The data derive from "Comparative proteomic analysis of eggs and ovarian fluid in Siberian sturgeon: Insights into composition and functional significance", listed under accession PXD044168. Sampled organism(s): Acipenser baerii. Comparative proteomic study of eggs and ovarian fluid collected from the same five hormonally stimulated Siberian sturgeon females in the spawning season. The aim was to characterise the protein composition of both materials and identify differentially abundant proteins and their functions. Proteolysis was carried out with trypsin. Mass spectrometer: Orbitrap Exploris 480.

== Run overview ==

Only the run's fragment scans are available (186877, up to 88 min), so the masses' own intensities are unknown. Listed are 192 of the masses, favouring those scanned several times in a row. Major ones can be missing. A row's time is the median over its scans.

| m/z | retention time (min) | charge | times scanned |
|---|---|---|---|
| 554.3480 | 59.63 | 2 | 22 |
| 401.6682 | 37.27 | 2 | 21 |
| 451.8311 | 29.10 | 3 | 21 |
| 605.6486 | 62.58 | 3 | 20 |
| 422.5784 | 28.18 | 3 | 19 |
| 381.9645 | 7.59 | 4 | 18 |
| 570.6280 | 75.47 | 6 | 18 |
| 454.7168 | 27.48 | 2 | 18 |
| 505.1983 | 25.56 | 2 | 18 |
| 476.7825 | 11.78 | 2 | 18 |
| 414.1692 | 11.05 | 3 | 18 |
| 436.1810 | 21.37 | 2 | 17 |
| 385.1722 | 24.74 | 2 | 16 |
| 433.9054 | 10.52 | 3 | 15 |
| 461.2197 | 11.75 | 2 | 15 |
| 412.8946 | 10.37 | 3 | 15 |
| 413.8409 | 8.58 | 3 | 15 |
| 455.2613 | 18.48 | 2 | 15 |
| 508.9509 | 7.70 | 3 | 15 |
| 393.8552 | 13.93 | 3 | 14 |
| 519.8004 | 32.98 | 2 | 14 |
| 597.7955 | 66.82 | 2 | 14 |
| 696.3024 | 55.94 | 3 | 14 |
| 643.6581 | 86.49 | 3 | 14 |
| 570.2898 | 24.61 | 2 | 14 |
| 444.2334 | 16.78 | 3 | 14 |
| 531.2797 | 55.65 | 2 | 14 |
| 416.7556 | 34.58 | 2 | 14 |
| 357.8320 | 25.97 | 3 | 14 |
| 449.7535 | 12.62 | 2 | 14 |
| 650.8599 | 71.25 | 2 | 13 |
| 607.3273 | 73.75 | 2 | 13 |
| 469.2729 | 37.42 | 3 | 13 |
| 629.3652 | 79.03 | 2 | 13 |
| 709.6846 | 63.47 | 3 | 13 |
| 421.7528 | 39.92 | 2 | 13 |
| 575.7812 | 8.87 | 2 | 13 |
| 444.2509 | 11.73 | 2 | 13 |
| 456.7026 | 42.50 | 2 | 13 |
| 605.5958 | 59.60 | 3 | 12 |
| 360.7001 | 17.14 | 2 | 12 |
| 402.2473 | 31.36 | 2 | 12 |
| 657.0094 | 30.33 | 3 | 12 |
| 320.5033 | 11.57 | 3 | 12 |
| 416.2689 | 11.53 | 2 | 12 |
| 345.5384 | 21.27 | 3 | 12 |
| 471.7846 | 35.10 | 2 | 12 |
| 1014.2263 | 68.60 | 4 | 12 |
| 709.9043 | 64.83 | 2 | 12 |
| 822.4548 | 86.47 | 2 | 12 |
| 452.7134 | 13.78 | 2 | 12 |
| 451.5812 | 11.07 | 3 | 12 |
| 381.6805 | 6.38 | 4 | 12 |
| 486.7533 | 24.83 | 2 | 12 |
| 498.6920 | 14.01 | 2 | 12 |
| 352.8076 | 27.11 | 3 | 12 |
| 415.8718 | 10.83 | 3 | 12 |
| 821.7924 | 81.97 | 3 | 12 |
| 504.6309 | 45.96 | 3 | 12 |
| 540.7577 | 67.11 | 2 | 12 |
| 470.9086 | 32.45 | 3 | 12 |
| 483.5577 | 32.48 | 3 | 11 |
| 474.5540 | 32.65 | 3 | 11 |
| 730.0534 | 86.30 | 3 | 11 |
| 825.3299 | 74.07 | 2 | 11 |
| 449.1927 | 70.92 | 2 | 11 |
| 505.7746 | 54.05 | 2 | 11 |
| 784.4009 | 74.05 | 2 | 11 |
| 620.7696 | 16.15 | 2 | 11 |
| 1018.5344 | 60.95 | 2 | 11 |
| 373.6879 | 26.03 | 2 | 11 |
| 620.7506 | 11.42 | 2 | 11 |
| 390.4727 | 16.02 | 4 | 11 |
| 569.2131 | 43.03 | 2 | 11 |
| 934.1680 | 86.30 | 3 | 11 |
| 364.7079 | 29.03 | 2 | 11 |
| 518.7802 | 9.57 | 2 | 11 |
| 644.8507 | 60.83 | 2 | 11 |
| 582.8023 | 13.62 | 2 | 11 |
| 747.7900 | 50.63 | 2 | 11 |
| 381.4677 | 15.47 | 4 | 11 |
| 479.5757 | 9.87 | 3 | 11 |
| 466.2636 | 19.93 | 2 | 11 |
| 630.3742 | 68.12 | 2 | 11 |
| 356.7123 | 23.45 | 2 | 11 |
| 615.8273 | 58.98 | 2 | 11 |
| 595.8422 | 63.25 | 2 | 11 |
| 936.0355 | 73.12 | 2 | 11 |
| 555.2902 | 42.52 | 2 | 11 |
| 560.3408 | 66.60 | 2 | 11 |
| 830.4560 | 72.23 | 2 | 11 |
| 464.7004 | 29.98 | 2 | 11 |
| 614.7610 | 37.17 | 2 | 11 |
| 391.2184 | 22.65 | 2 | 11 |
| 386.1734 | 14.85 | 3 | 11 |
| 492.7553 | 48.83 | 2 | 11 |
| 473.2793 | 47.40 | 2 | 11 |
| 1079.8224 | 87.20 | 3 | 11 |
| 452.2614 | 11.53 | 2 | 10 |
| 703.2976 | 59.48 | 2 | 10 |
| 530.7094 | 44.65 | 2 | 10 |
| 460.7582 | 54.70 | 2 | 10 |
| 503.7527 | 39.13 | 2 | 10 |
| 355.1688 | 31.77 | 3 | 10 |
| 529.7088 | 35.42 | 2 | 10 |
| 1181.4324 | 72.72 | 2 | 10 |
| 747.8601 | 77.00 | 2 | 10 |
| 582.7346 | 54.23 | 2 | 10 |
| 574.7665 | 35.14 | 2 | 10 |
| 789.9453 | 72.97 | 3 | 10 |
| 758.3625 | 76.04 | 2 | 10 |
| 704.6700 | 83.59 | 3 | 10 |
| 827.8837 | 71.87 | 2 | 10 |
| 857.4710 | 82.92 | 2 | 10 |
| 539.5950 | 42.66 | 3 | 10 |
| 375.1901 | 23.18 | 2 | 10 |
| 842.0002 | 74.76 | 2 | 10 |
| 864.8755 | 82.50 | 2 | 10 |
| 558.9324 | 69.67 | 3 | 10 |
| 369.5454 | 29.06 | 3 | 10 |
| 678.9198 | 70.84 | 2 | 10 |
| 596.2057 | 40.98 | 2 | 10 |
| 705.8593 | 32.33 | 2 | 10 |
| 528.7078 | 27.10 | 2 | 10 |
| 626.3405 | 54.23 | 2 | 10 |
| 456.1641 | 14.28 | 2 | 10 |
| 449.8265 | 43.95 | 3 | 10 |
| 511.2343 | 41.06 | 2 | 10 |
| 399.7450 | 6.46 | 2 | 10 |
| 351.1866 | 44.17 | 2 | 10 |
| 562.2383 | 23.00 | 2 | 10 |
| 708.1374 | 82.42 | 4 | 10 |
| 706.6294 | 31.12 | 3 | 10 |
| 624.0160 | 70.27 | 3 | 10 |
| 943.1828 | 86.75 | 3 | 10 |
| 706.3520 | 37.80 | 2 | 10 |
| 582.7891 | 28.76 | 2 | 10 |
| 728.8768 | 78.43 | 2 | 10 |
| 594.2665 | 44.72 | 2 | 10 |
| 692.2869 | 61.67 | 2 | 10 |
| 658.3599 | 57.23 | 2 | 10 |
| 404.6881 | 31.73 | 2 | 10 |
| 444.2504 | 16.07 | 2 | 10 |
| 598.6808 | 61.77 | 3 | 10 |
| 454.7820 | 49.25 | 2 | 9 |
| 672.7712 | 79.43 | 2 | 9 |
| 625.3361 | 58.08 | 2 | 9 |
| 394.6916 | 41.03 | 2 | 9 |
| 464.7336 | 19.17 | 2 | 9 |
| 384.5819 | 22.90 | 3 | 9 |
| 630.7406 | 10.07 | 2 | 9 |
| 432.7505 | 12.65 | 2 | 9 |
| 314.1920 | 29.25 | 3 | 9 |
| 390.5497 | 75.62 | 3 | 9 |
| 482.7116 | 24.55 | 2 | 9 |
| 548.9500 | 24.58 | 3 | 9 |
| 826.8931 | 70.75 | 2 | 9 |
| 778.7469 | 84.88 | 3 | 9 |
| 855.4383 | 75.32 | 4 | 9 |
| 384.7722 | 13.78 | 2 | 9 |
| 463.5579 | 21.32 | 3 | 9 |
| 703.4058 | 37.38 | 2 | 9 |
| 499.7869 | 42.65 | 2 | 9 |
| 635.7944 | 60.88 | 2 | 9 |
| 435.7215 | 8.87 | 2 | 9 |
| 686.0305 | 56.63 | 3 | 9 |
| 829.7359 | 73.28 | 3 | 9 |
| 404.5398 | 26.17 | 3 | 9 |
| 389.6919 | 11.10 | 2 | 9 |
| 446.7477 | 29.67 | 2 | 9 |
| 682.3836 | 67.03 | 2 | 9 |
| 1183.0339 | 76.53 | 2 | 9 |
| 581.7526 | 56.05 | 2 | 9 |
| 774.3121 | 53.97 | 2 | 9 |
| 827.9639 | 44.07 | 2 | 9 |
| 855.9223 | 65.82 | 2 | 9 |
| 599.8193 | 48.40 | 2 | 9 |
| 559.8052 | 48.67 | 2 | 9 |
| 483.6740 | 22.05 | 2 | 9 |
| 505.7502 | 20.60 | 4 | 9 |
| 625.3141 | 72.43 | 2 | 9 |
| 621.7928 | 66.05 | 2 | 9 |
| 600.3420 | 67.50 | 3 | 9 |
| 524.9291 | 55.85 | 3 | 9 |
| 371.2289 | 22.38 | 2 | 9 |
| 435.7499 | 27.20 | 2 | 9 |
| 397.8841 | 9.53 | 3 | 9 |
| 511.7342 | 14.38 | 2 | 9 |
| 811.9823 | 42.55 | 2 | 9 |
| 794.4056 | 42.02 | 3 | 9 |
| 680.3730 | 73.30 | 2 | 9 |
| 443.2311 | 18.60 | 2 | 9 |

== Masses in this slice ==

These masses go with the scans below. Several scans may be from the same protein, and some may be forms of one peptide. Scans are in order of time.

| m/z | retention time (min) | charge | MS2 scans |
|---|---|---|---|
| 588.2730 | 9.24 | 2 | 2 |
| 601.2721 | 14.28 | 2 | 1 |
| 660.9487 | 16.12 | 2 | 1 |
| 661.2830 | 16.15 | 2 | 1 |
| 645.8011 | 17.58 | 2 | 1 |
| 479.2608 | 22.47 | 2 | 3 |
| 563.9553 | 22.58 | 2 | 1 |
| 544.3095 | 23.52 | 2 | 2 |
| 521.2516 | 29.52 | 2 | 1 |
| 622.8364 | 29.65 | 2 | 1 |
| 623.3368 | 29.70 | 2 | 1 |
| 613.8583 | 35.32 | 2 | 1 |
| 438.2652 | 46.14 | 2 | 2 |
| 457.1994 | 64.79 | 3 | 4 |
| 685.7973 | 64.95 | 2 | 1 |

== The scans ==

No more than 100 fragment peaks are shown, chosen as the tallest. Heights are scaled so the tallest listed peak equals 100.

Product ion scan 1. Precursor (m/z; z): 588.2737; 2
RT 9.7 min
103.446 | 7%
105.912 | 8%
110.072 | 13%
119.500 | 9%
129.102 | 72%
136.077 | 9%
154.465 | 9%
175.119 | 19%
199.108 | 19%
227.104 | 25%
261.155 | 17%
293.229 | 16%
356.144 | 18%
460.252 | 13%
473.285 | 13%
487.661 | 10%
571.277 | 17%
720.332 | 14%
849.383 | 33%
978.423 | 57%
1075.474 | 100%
Candidate peptides:
- VPEEMEAQNK via the M+1 peak - 0.99
From: Testin (TES, A0AAD8DCP9, Acipenser oxyrinchus)
Labelled peaks: y9 1075.474, y1-18 129.102, y8 978.423, y7 849.383, PE internal 227.104, PE-28 internal 199.108, PEE internal 356.144, y5-18 571.277, y2 261.155, y6 720.332, y4 460.252

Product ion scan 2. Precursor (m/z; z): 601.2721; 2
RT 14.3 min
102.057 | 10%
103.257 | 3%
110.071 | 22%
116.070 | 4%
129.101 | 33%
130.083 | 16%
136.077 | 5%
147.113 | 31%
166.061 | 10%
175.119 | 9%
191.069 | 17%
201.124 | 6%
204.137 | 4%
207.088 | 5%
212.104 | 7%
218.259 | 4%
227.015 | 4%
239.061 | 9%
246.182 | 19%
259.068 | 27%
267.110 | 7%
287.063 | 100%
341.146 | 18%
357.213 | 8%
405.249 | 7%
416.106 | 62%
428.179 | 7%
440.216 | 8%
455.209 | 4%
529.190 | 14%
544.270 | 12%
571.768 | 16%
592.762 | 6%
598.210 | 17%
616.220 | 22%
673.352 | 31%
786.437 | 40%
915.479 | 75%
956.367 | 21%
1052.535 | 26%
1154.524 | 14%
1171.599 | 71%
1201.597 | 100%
Candidate peptides:
- C(mmts)HELSPNEVK - 0.99
From: Testin (TES, A0AAD8DCP9, Acipenser oxyrinchus)
Labelled peaks: b2 287.063, y8 915.479, b3 416.106, y7 786.437, y1-18 129.101, y6 673.352, y1 147.113, a2 259.068, y9 1052.535, b5 616.220, immonium H 110.071, b8 956.367, y2 246.182, PNE internal 341.146, b5-18 598.210, b4 529.190, immonium E 102.057, y3-18 357.213, PNEV internal 440.216, SPNE internal 428.179, PN internal 212.104, HE internal 267.110, prec-17^2 592.762, LS internal 201.124

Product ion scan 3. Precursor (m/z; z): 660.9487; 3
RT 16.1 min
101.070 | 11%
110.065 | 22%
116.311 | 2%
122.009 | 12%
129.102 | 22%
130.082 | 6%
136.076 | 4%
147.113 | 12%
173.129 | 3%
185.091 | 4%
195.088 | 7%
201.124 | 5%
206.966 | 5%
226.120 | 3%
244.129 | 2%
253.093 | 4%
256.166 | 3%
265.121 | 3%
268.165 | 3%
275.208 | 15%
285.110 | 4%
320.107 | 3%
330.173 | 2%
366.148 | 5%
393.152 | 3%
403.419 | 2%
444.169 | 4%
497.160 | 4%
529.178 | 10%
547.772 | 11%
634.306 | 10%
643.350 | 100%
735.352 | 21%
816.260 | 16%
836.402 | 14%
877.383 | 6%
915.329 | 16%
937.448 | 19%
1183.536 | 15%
Candidate peptides:
- C(mmts)GLEDHDVQTTTEDDKK via the M+1 peak - 0.99
From: Testin (TES, A0AAD8DCP9, Acipenser oxyrinchus)
Labelled peaks: y1-18 129.102, y6 735.352, y8 937.448, b8 915.329, b7 816.260, y2 275.208, y7 836.402, a1 122.009, y1 147.113, immonium Q 101.070, y5 634.306, EDHD internal 497.160, b3 320.107, y4-18^2 244.129

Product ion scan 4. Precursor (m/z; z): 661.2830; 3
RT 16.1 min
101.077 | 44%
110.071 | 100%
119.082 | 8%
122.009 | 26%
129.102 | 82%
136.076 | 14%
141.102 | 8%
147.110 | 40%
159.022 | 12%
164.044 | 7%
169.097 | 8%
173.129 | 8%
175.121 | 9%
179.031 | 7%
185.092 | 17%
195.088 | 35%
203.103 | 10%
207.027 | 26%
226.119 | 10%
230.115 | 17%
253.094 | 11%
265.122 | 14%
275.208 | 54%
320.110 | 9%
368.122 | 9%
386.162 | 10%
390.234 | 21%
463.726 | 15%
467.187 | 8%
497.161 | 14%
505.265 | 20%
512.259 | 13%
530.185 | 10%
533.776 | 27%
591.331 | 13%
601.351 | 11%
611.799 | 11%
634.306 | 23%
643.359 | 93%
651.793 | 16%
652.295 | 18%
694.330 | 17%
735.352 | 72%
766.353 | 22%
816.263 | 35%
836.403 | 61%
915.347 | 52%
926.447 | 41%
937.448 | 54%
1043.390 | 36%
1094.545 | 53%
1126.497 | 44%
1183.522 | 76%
Candidate peptides:
- C(mmts)GLEDHDVQTTTEDDKK via the M+2 peak - 0.99
From: Testin (TES, A0AAD8DCP9, Acipenser oxyrinchus)
Labelled peaks: immonium H 110.071, y1-18 129.102, y6 735.352, y7 836.403, y2 275.208, y8 937.448, b8 915.347, b9 1043.390, b7 816.263, b2 207.027, a1 122.009, y5 634.306, y13^2 766.353, y3 390.234, y4 505.265, QT internal 230.115, TT-18 internal 185.092, EDHD internal 497.161, DH internal 253.094, TT internal 203.103, DHD internal 368.122, b3 320.110, DHDV internal 467.187, a2 179.031

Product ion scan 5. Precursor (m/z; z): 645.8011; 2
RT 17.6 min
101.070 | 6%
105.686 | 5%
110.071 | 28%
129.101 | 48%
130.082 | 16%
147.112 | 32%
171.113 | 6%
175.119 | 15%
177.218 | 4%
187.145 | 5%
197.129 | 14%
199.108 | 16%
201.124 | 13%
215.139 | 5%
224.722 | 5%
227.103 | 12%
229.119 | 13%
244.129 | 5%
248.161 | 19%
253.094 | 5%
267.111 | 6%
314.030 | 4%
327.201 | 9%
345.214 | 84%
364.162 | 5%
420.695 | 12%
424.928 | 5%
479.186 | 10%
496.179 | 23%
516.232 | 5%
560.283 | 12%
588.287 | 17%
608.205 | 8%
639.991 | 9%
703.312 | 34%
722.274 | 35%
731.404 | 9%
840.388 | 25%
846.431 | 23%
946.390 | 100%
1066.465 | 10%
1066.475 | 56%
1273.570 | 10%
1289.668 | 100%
Candidate peptides:
- (pyro)-QLPEHDQDPTK - 0.99
From: Testin (TES, A0AAD8DCP9, Acipenser oxyrinchus)
Labelled peaks: b8 946.390, y3 345.214, y9 1066.475, y1-18 129.101, PEHDQD internal 722.274, b6 703.312, y1 147.112, immonium H 110.071, y7 840.388, HDQD internal 496.179, y2 248.161, b5 588.287, PT internal 199.108, a2 197.129, y7^2 420.695, a5 560.283, PE internal 227.103, PEHD internal 479.186, y3-18 327.201, PT-28 internal 171.113, EH internal 267.111, immonium Q 101.070, PEH internal 364.162, HD internal 253.094

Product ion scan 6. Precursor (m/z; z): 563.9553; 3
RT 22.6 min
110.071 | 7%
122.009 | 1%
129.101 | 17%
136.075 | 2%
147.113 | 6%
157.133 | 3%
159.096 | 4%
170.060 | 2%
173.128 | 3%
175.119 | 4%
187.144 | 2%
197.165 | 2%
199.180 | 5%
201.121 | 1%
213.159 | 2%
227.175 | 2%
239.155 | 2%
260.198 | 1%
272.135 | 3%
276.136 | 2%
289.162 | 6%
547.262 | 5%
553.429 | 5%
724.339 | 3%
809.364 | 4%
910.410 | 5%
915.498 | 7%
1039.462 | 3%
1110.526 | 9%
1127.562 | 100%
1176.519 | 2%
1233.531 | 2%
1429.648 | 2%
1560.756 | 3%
Candidate peptides:
- KITLGHETGSGAQC(mmts)LK via the M+1 peak - 0.99
From: Testin (TES, A0AAD8DCP9, Acipenser oxyrinchus)
Labelled peaks: y1-18 129.101, immonium H 110.071, y1 147.113, y9 910.410, y8 809.364, y10 1039.462, y14^2 724.339, y15 1560.756, b14 1429.648, y11 1176.519, y12 1233.531, y2 260.198

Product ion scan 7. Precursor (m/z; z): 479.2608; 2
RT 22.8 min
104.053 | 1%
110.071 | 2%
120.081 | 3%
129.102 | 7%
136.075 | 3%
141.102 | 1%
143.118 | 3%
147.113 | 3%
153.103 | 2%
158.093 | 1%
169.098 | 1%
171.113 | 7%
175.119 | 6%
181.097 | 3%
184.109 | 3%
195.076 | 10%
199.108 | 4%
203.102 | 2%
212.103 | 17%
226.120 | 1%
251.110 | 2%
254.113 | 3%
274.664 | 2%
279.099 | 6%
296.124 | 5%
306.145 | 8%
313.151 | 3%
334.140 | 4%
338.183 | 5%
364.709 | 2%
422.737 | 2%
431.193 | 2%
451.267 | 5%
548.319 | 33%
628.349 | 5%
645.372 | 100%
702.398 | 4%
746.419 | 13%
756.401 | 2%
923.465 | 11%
Candidate peptides:
- NPTPPLYR - 0.99
From: 60S ribosomal protein L18a (EOD39_5538, A0A662YYX1, Acipenser ruthenus)
Labelled peaks: y5 645.372, y4 548.319, b2 212.103, y6 746.419, b2-17 195.076, PT-28 internal 171.113, y1 175.119, b3-17 296.124, y5-17 628.349, y2 338.183, y3 451.267, PT internal 199.108, immonium Y 136.075, a2 184.109, b3 313.151, PT-18 internal 181.097, y4^2 274.664, y6-18^2 364.709, y1-17 158.093

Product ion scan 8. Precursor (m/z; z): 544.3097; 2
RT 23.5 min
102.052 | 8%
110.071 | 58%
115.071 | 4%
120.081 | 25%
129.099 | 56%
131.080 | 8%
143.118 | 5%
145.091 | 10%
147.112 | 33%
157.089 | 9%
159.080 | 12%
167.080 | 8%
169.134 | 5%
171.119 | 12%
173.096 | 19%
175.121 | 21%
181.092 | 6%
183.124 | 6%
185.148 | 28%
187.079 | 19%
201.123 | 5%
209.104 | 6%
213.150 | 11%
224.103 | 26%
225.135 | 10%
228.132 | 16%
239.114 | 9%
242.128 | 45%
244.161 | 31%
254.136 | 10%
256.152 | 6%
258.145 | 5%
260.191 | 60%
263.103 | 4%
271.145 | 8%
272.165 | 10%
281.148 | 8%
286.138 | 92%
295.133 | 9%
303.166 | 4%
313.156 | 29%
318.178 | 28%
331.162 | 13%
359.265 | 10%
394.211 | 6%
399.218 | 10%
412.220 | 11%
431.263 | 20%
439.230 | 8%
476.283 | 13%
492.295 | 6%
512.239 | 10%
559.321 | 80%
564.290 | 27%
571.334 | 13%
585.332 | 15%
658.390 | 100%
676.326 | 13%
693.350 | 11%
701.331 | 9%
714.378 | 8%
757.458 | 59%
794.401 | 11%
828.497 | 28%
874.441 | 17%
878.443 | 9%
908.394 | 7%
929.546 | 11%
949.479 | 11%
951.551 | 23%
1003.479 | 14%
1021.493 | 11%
Candidate peptides:
- GTTAVVGALGNK - 0.99
From: Testin (TES, A0AAD8DCP9, Acipenser oxyrinchus)
Labelled peaks: y7 658.390, y6 559.321, y8 757.458, y1 147.112, y3 318.178, y9 828.497, y4 431.263, b4 331.162, y10 929.546, b5-18 412.220, a2 131.080, a4 303.166

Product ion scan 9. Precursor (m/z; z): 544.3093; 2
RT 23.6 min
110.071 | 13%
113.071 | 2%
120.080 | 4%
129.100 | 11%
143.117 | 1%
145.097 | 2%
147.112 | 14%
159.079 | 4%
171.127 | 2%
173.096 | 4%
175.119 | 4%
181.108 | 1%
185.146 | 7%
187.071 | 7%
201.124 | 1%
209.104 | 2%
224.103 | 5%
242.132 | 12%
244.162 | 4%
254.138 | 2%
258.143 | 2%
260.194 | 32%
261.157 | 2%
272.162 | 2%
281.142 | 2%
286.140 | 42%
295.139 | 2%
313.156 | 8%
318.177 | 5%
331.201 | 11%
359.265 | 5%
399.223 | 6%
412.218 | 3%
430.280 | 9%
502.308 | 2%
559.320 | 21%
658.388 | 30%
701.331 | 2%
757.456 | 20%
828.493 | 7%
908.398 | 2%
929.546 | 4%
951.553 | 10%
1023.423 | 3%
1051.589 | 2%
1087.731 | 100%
Same precursor as scan 8 and at about the same time. The peaks in common include scan 8's y1, y3, y6, y7, y8, y9 and y10.
Candidate peptides:
- GTTAVVGALGNK - 0.99
From: Testin (TES, A0AAD8DCP9, Acipenser oxyrinchus)
Labelled peaks: y7 658.388, y6 559.320, y8 757.456, y1 147.112, b4-18 313.156, y9 828.493, y3 318.177, y10 929.546, b2 159.079, b5-18 412.218, TAV internal 272.162, y2 261.157

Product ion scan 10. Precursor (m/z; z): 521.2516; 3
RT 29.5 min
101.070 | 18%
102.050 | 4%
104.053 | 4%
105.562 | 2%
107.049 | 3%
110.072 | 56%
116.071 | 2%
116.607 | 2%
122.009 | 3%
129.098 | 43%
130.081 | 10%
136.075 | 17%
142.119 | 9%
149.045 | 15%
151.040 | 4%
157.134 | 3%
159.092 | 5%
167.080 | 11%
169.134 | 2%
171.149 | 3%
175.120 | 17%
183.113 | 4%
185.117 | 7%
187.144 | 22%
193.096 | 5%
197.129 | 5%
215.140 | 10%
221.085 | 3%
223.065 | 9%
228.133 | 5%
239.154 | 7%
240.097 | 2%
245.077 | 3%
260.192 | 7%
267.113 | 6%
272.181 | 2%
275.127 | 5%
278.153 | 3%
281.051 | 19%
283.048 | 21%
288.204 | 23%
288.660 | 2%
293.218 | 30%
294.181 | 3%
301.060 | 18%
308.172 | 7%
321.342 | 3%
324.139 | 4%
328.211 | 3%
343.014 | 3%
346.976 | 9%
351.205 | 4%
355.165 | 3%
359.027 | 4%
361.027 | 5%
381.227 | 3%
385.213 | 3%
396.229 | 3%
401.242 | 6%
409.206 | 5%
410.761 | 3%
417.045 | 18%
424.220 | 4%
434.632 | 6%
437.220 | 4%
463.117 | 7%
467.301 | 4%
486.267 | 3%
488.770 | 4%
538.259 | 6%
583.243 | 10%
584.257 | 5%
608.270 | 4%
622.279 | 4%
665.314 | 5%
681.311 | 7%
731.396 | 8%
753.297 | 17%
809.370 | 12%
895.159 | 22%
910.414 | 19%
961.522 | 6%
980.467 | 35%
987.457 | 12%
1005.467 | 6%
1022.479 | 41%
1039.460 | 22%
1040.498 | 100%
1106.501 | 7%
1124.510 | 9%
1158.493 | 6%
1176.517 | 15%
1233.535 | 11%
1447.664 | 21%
Candidate peptides:
- ITLGHETGSGAQC(mmts)LK via the M+1 peak - 0.90
From: Testin (TES, A0AAD8DCP9, Acipenser oxyrinchus)
Labelled peaks: immonium H 110.072, a2 187.144, y10 1039.460, y14 1447.664, y9 910.414, immonium Q 101.070, y11 1176.517, y8 809.370, y12 1233.535, b2 215.140, LGH internal 308.172, y11-18 1158.493, y6 665.314, b2-18 197.129, y12-18^2 608.270

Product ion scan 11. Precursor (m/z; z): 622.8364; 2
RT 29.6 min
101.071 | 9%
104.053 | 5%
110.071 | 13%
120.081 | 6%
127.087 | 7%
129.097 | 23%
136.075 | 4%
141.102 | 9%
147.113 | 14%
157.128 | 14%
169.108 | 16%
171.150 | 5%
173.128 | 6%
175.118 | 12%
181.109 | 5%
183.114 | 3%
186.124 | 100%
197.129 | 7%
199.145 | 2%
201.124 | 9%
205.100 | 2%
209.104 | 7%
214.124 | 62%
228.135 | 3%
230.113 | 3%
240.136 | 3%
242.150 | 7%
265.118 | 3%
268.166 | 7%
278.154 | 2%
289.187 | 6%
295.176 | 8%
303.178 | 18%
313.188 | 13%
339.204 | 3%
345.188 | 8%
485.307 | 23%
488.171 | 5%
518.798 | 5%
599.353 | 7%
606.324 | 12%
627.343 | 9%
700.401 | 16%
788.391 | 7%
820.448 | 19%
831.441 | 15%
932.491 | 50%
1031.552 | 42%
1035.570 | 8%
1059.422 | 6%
Candidate peptides:
- NVVTMTNPVAAK - 0.99
From: Testin (TES, A0AAD8DCP9, Acipenser oxyrinchus)
Labelled peaks: a2 186.124, y9 932.491, y10 1031.552, y5 485.307, y7 700.401, y8 831.441, y1 147.113, b3 313.188, y2-17 201.124, b3-18 295.176, y6 599.353, VAA internal 242.150, PVA internal 268.166, PV internal 197.129, y3 289.187, immonium M 104.053, VV-28 internal 171.150, PVAA internal 339.204, VV internal 199.145

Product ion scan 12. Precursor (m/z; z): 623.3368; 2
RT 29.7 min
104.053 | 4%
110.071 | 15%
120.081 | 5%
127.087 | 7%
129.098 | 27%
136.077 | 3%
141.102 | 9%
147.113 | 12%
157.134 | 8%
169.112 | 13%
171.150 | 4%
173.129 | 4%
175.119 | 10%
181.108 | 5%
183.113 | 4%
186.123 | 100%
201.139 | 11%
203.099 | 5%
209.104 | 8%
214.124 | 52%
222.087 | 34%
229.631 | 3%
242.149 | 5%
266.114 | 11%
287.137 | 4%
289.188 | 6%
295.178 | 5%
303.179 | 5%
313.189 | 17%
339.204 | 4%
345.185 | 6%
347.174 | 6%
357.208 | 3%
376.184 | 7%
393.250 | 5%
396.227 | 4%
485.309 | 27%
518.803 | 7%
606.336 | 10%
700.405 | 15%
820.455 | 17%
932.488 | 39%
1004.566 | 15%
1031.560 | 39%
Candidate peptides:
- NVVTMTNPVAAK via the M+1 peak - 0.99
From: Testin (TES, A0AAD8DCP9, Acipenser oxyrinchus)
Labelled peaks: a2 186.123, y10 1031.560, y9 932.488, y5 485.309, b3 313.189, y7 700.405, y1 147.113, y3 289.188, VAA internal 242.149, b3-18 295.178, immonium M 104.053, PVAA internal 339.204, b4-18 396.227

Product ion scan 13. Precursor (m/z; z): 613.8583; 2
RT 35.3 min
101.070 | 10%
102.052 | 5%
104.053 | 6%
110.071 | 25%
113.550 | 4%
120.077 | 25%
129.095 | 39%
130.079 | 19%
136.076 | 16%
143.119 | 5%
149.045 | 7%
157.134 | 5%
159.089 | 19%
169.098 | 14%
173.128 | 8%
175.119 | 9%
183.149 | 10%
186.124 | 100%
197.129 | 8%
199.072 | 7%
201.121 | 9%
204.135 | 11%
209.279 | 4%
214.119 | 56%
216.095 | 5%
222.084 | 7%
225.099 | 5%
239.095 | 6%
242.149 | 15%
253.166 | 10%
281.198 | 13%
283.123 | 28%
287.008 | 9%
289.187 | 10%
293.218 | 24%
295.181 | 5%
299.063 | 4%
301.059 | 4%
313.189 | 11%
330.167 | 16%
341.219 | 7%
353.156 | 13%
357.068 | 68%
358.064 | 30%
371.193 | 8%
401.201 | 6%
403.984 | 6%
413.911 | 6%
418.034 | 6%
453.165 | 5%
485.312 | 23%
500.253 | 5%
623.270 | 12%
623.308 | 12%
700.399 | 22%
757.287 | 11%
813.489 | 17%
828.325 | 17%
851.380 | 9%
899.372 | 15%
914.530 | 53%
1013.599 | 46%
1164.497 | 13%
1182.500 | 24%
Candidate peptides:
- NVVTLTNPVAAK - 0.99
From: a variant or close relative of Testin (TES, A0AAD8DCP9, Acipenser oxyrinchus)
Labelled peaks: a2 186.124, b2 214.119, y9 914.530, y10 1013.599, y5 485.312, y7 700.399, y8 813.489, VAA internal 242.149, b3 313.189, y3 289.187, y2-17 201.121, b3-18 295.181

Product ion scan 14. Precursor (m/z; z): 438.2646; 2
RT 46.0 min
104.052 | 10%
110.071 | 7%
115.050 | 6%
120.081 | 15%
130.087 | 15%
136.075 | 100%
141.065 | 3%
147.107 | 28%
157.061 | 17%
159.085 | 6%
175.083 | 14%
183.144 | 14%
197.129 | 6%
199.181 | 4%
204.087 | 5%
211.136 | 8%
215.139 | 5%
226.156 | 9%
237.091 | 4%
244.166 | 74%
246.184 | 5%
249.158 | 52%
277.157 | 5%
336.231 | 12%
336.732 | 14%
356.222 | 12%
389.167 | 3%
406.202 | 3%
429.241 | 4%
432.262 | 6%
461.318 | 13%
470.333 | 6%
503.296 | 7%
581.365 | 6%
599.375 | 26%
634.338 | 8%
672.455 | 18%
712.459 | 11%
Candidate peptides:
- YIELLPK - 0.99
From: Testin (TES, A0AAD8DCP9, Acipenser oxyrinchus)
Labelled peaks: immonium Y 136.075, y2 244.166, a2 249.158, y5 599.375, y1-17 130.087, y6 712.459, y2-18 226.156, y5-18 581.365, y4 470.333, b2 277.157

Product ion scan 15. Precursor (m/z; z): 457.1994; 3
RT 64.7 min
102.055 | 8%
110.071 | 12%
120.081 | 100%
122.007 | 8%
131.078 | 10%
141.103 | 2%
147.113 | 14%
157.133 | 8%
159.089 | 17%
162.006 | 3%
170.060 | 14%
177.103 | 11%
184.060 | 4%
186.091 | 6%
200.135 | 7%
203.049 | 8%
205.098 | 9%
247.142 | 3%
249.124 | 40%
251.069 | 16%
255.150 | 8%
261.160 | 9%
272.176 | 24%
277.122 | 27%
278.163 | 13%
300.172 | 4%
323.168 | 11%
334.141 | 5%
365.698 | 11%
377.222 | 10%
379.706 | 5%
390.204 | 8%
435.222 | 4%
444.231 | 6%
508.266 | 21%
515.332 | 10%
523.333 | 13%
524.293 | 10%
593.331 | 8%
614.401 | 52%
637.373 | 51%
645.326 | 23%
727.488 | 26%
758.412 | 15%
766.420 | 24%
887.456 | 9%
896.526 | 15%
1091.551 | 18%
Candidate peptides:
- C(mmts)EGFELHFWR - 0.99
From: Testin (TES, A0AAD8DCP9, Acipenser oxyrinchus)
Labelled peaks: immonium F 120.081, y4 645.326, y3 508.266, y8 1091.551, immonium W 159.089, y5 758.412, immonium H 110.071, y4^2 323.168, y6 887.456, immonium E 102.055, a1 122.007, y6^2 444.231, y5^2 379.706, EGF internal 334.141, y6-18^2 435.222
Probable co-eluting peptide: FELFVMK [z=2] - y1 147.113, y3 377.222, b3 390.204, y4 524.293, y5 637.373, y6 766.420

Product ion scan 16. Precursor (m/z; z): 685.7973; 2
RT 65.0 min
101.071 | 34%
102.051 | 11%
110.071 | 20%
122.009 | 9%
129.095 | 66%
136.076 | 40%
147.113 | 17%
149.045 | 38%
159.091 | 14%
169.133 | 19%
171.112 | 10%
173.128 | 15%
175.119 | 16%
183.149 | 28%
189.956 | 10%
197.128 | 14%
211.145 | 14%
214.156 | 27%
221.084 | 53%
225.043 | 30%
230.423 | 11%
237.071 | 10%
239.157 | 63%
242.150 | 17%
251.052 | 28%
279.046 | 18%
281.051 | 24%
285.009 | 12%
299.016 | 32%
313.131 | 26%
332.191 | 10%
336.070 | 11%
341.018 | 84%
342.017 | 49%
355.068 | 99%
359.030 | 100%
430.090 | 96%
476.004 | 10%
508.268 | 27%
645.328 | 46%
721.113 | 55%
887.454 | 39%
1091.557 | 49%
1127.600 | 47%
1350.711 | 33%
Candidate peptides:
- C(mmts)EGFELHFWR via the M+1 peak - 0.99
From: Testin (TES, A0AAD8DCP9, Acipenser oxyrinchus)
Labelled peaks: y8 1091.557, y4 645.328, y6 887.454, a2 251.052, y3 508.268, immonium H 110.071, b2 279.046, y1 175.119, immonium W 159.091, b3 336.070, a1 122.009

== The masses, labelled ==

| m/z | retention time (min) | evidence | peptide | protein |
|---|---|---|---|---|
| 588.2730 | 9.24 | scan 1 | VPEEMEAQNK via the M+1 peak | TES |
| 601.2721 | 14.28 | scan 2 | C(mmts)HELSPNEVK | TES |
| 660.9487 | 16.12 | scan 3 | C(mmts)GLEDHDVQTTTEDDKK via the M+1 peak | TES |
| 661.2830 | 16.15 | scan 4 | C(mmts)GLEDHDVQTTTEDDKK via the M+2 peak | TES |
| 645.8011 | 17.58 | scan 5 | (pyro)-QLPEHDQDPTK | TES |
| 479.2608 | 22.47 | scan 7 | NPTPPLYR | 60S ribosomal protein L18a (A0A662YYX1) |
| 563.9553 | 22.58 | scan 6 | KITLGHETGSGAQC(mmts)LK via the M+1 peak | TES |
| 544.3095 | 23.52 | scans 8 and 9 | GTTAVVGALGNK | TES |
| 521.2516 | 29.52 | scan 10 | ITLGHETGSGAQC(mmts)LK via the M+1 peak | TES |
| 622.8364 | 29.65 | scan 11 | NVVTMTNPVAAK | TES |
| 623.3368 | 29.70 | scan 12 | NVVTMTNPVAAK via the M+1 peak | TES |
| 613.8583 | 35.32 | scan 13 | NVVTLTNPVAAK | a variant or close relative of TES |
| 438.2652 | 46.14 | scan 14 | YIELLPK | TES |
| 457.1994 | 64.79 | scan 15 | C(mmts)EGFELHFWR | TES |
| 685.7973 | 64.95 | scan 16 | C(mmts)EGFELHFWR via the M+1 peak | TES |

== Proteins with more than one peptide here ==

- Scans 1, 2, 3, 4, 5, 6, 8, 9, 10, 11, 12, 13, 14, 15 and 16: 11 peptides of Testin (TES, A0AAD8DCP9, Acipenser oxyrinchus) or of its close relatives.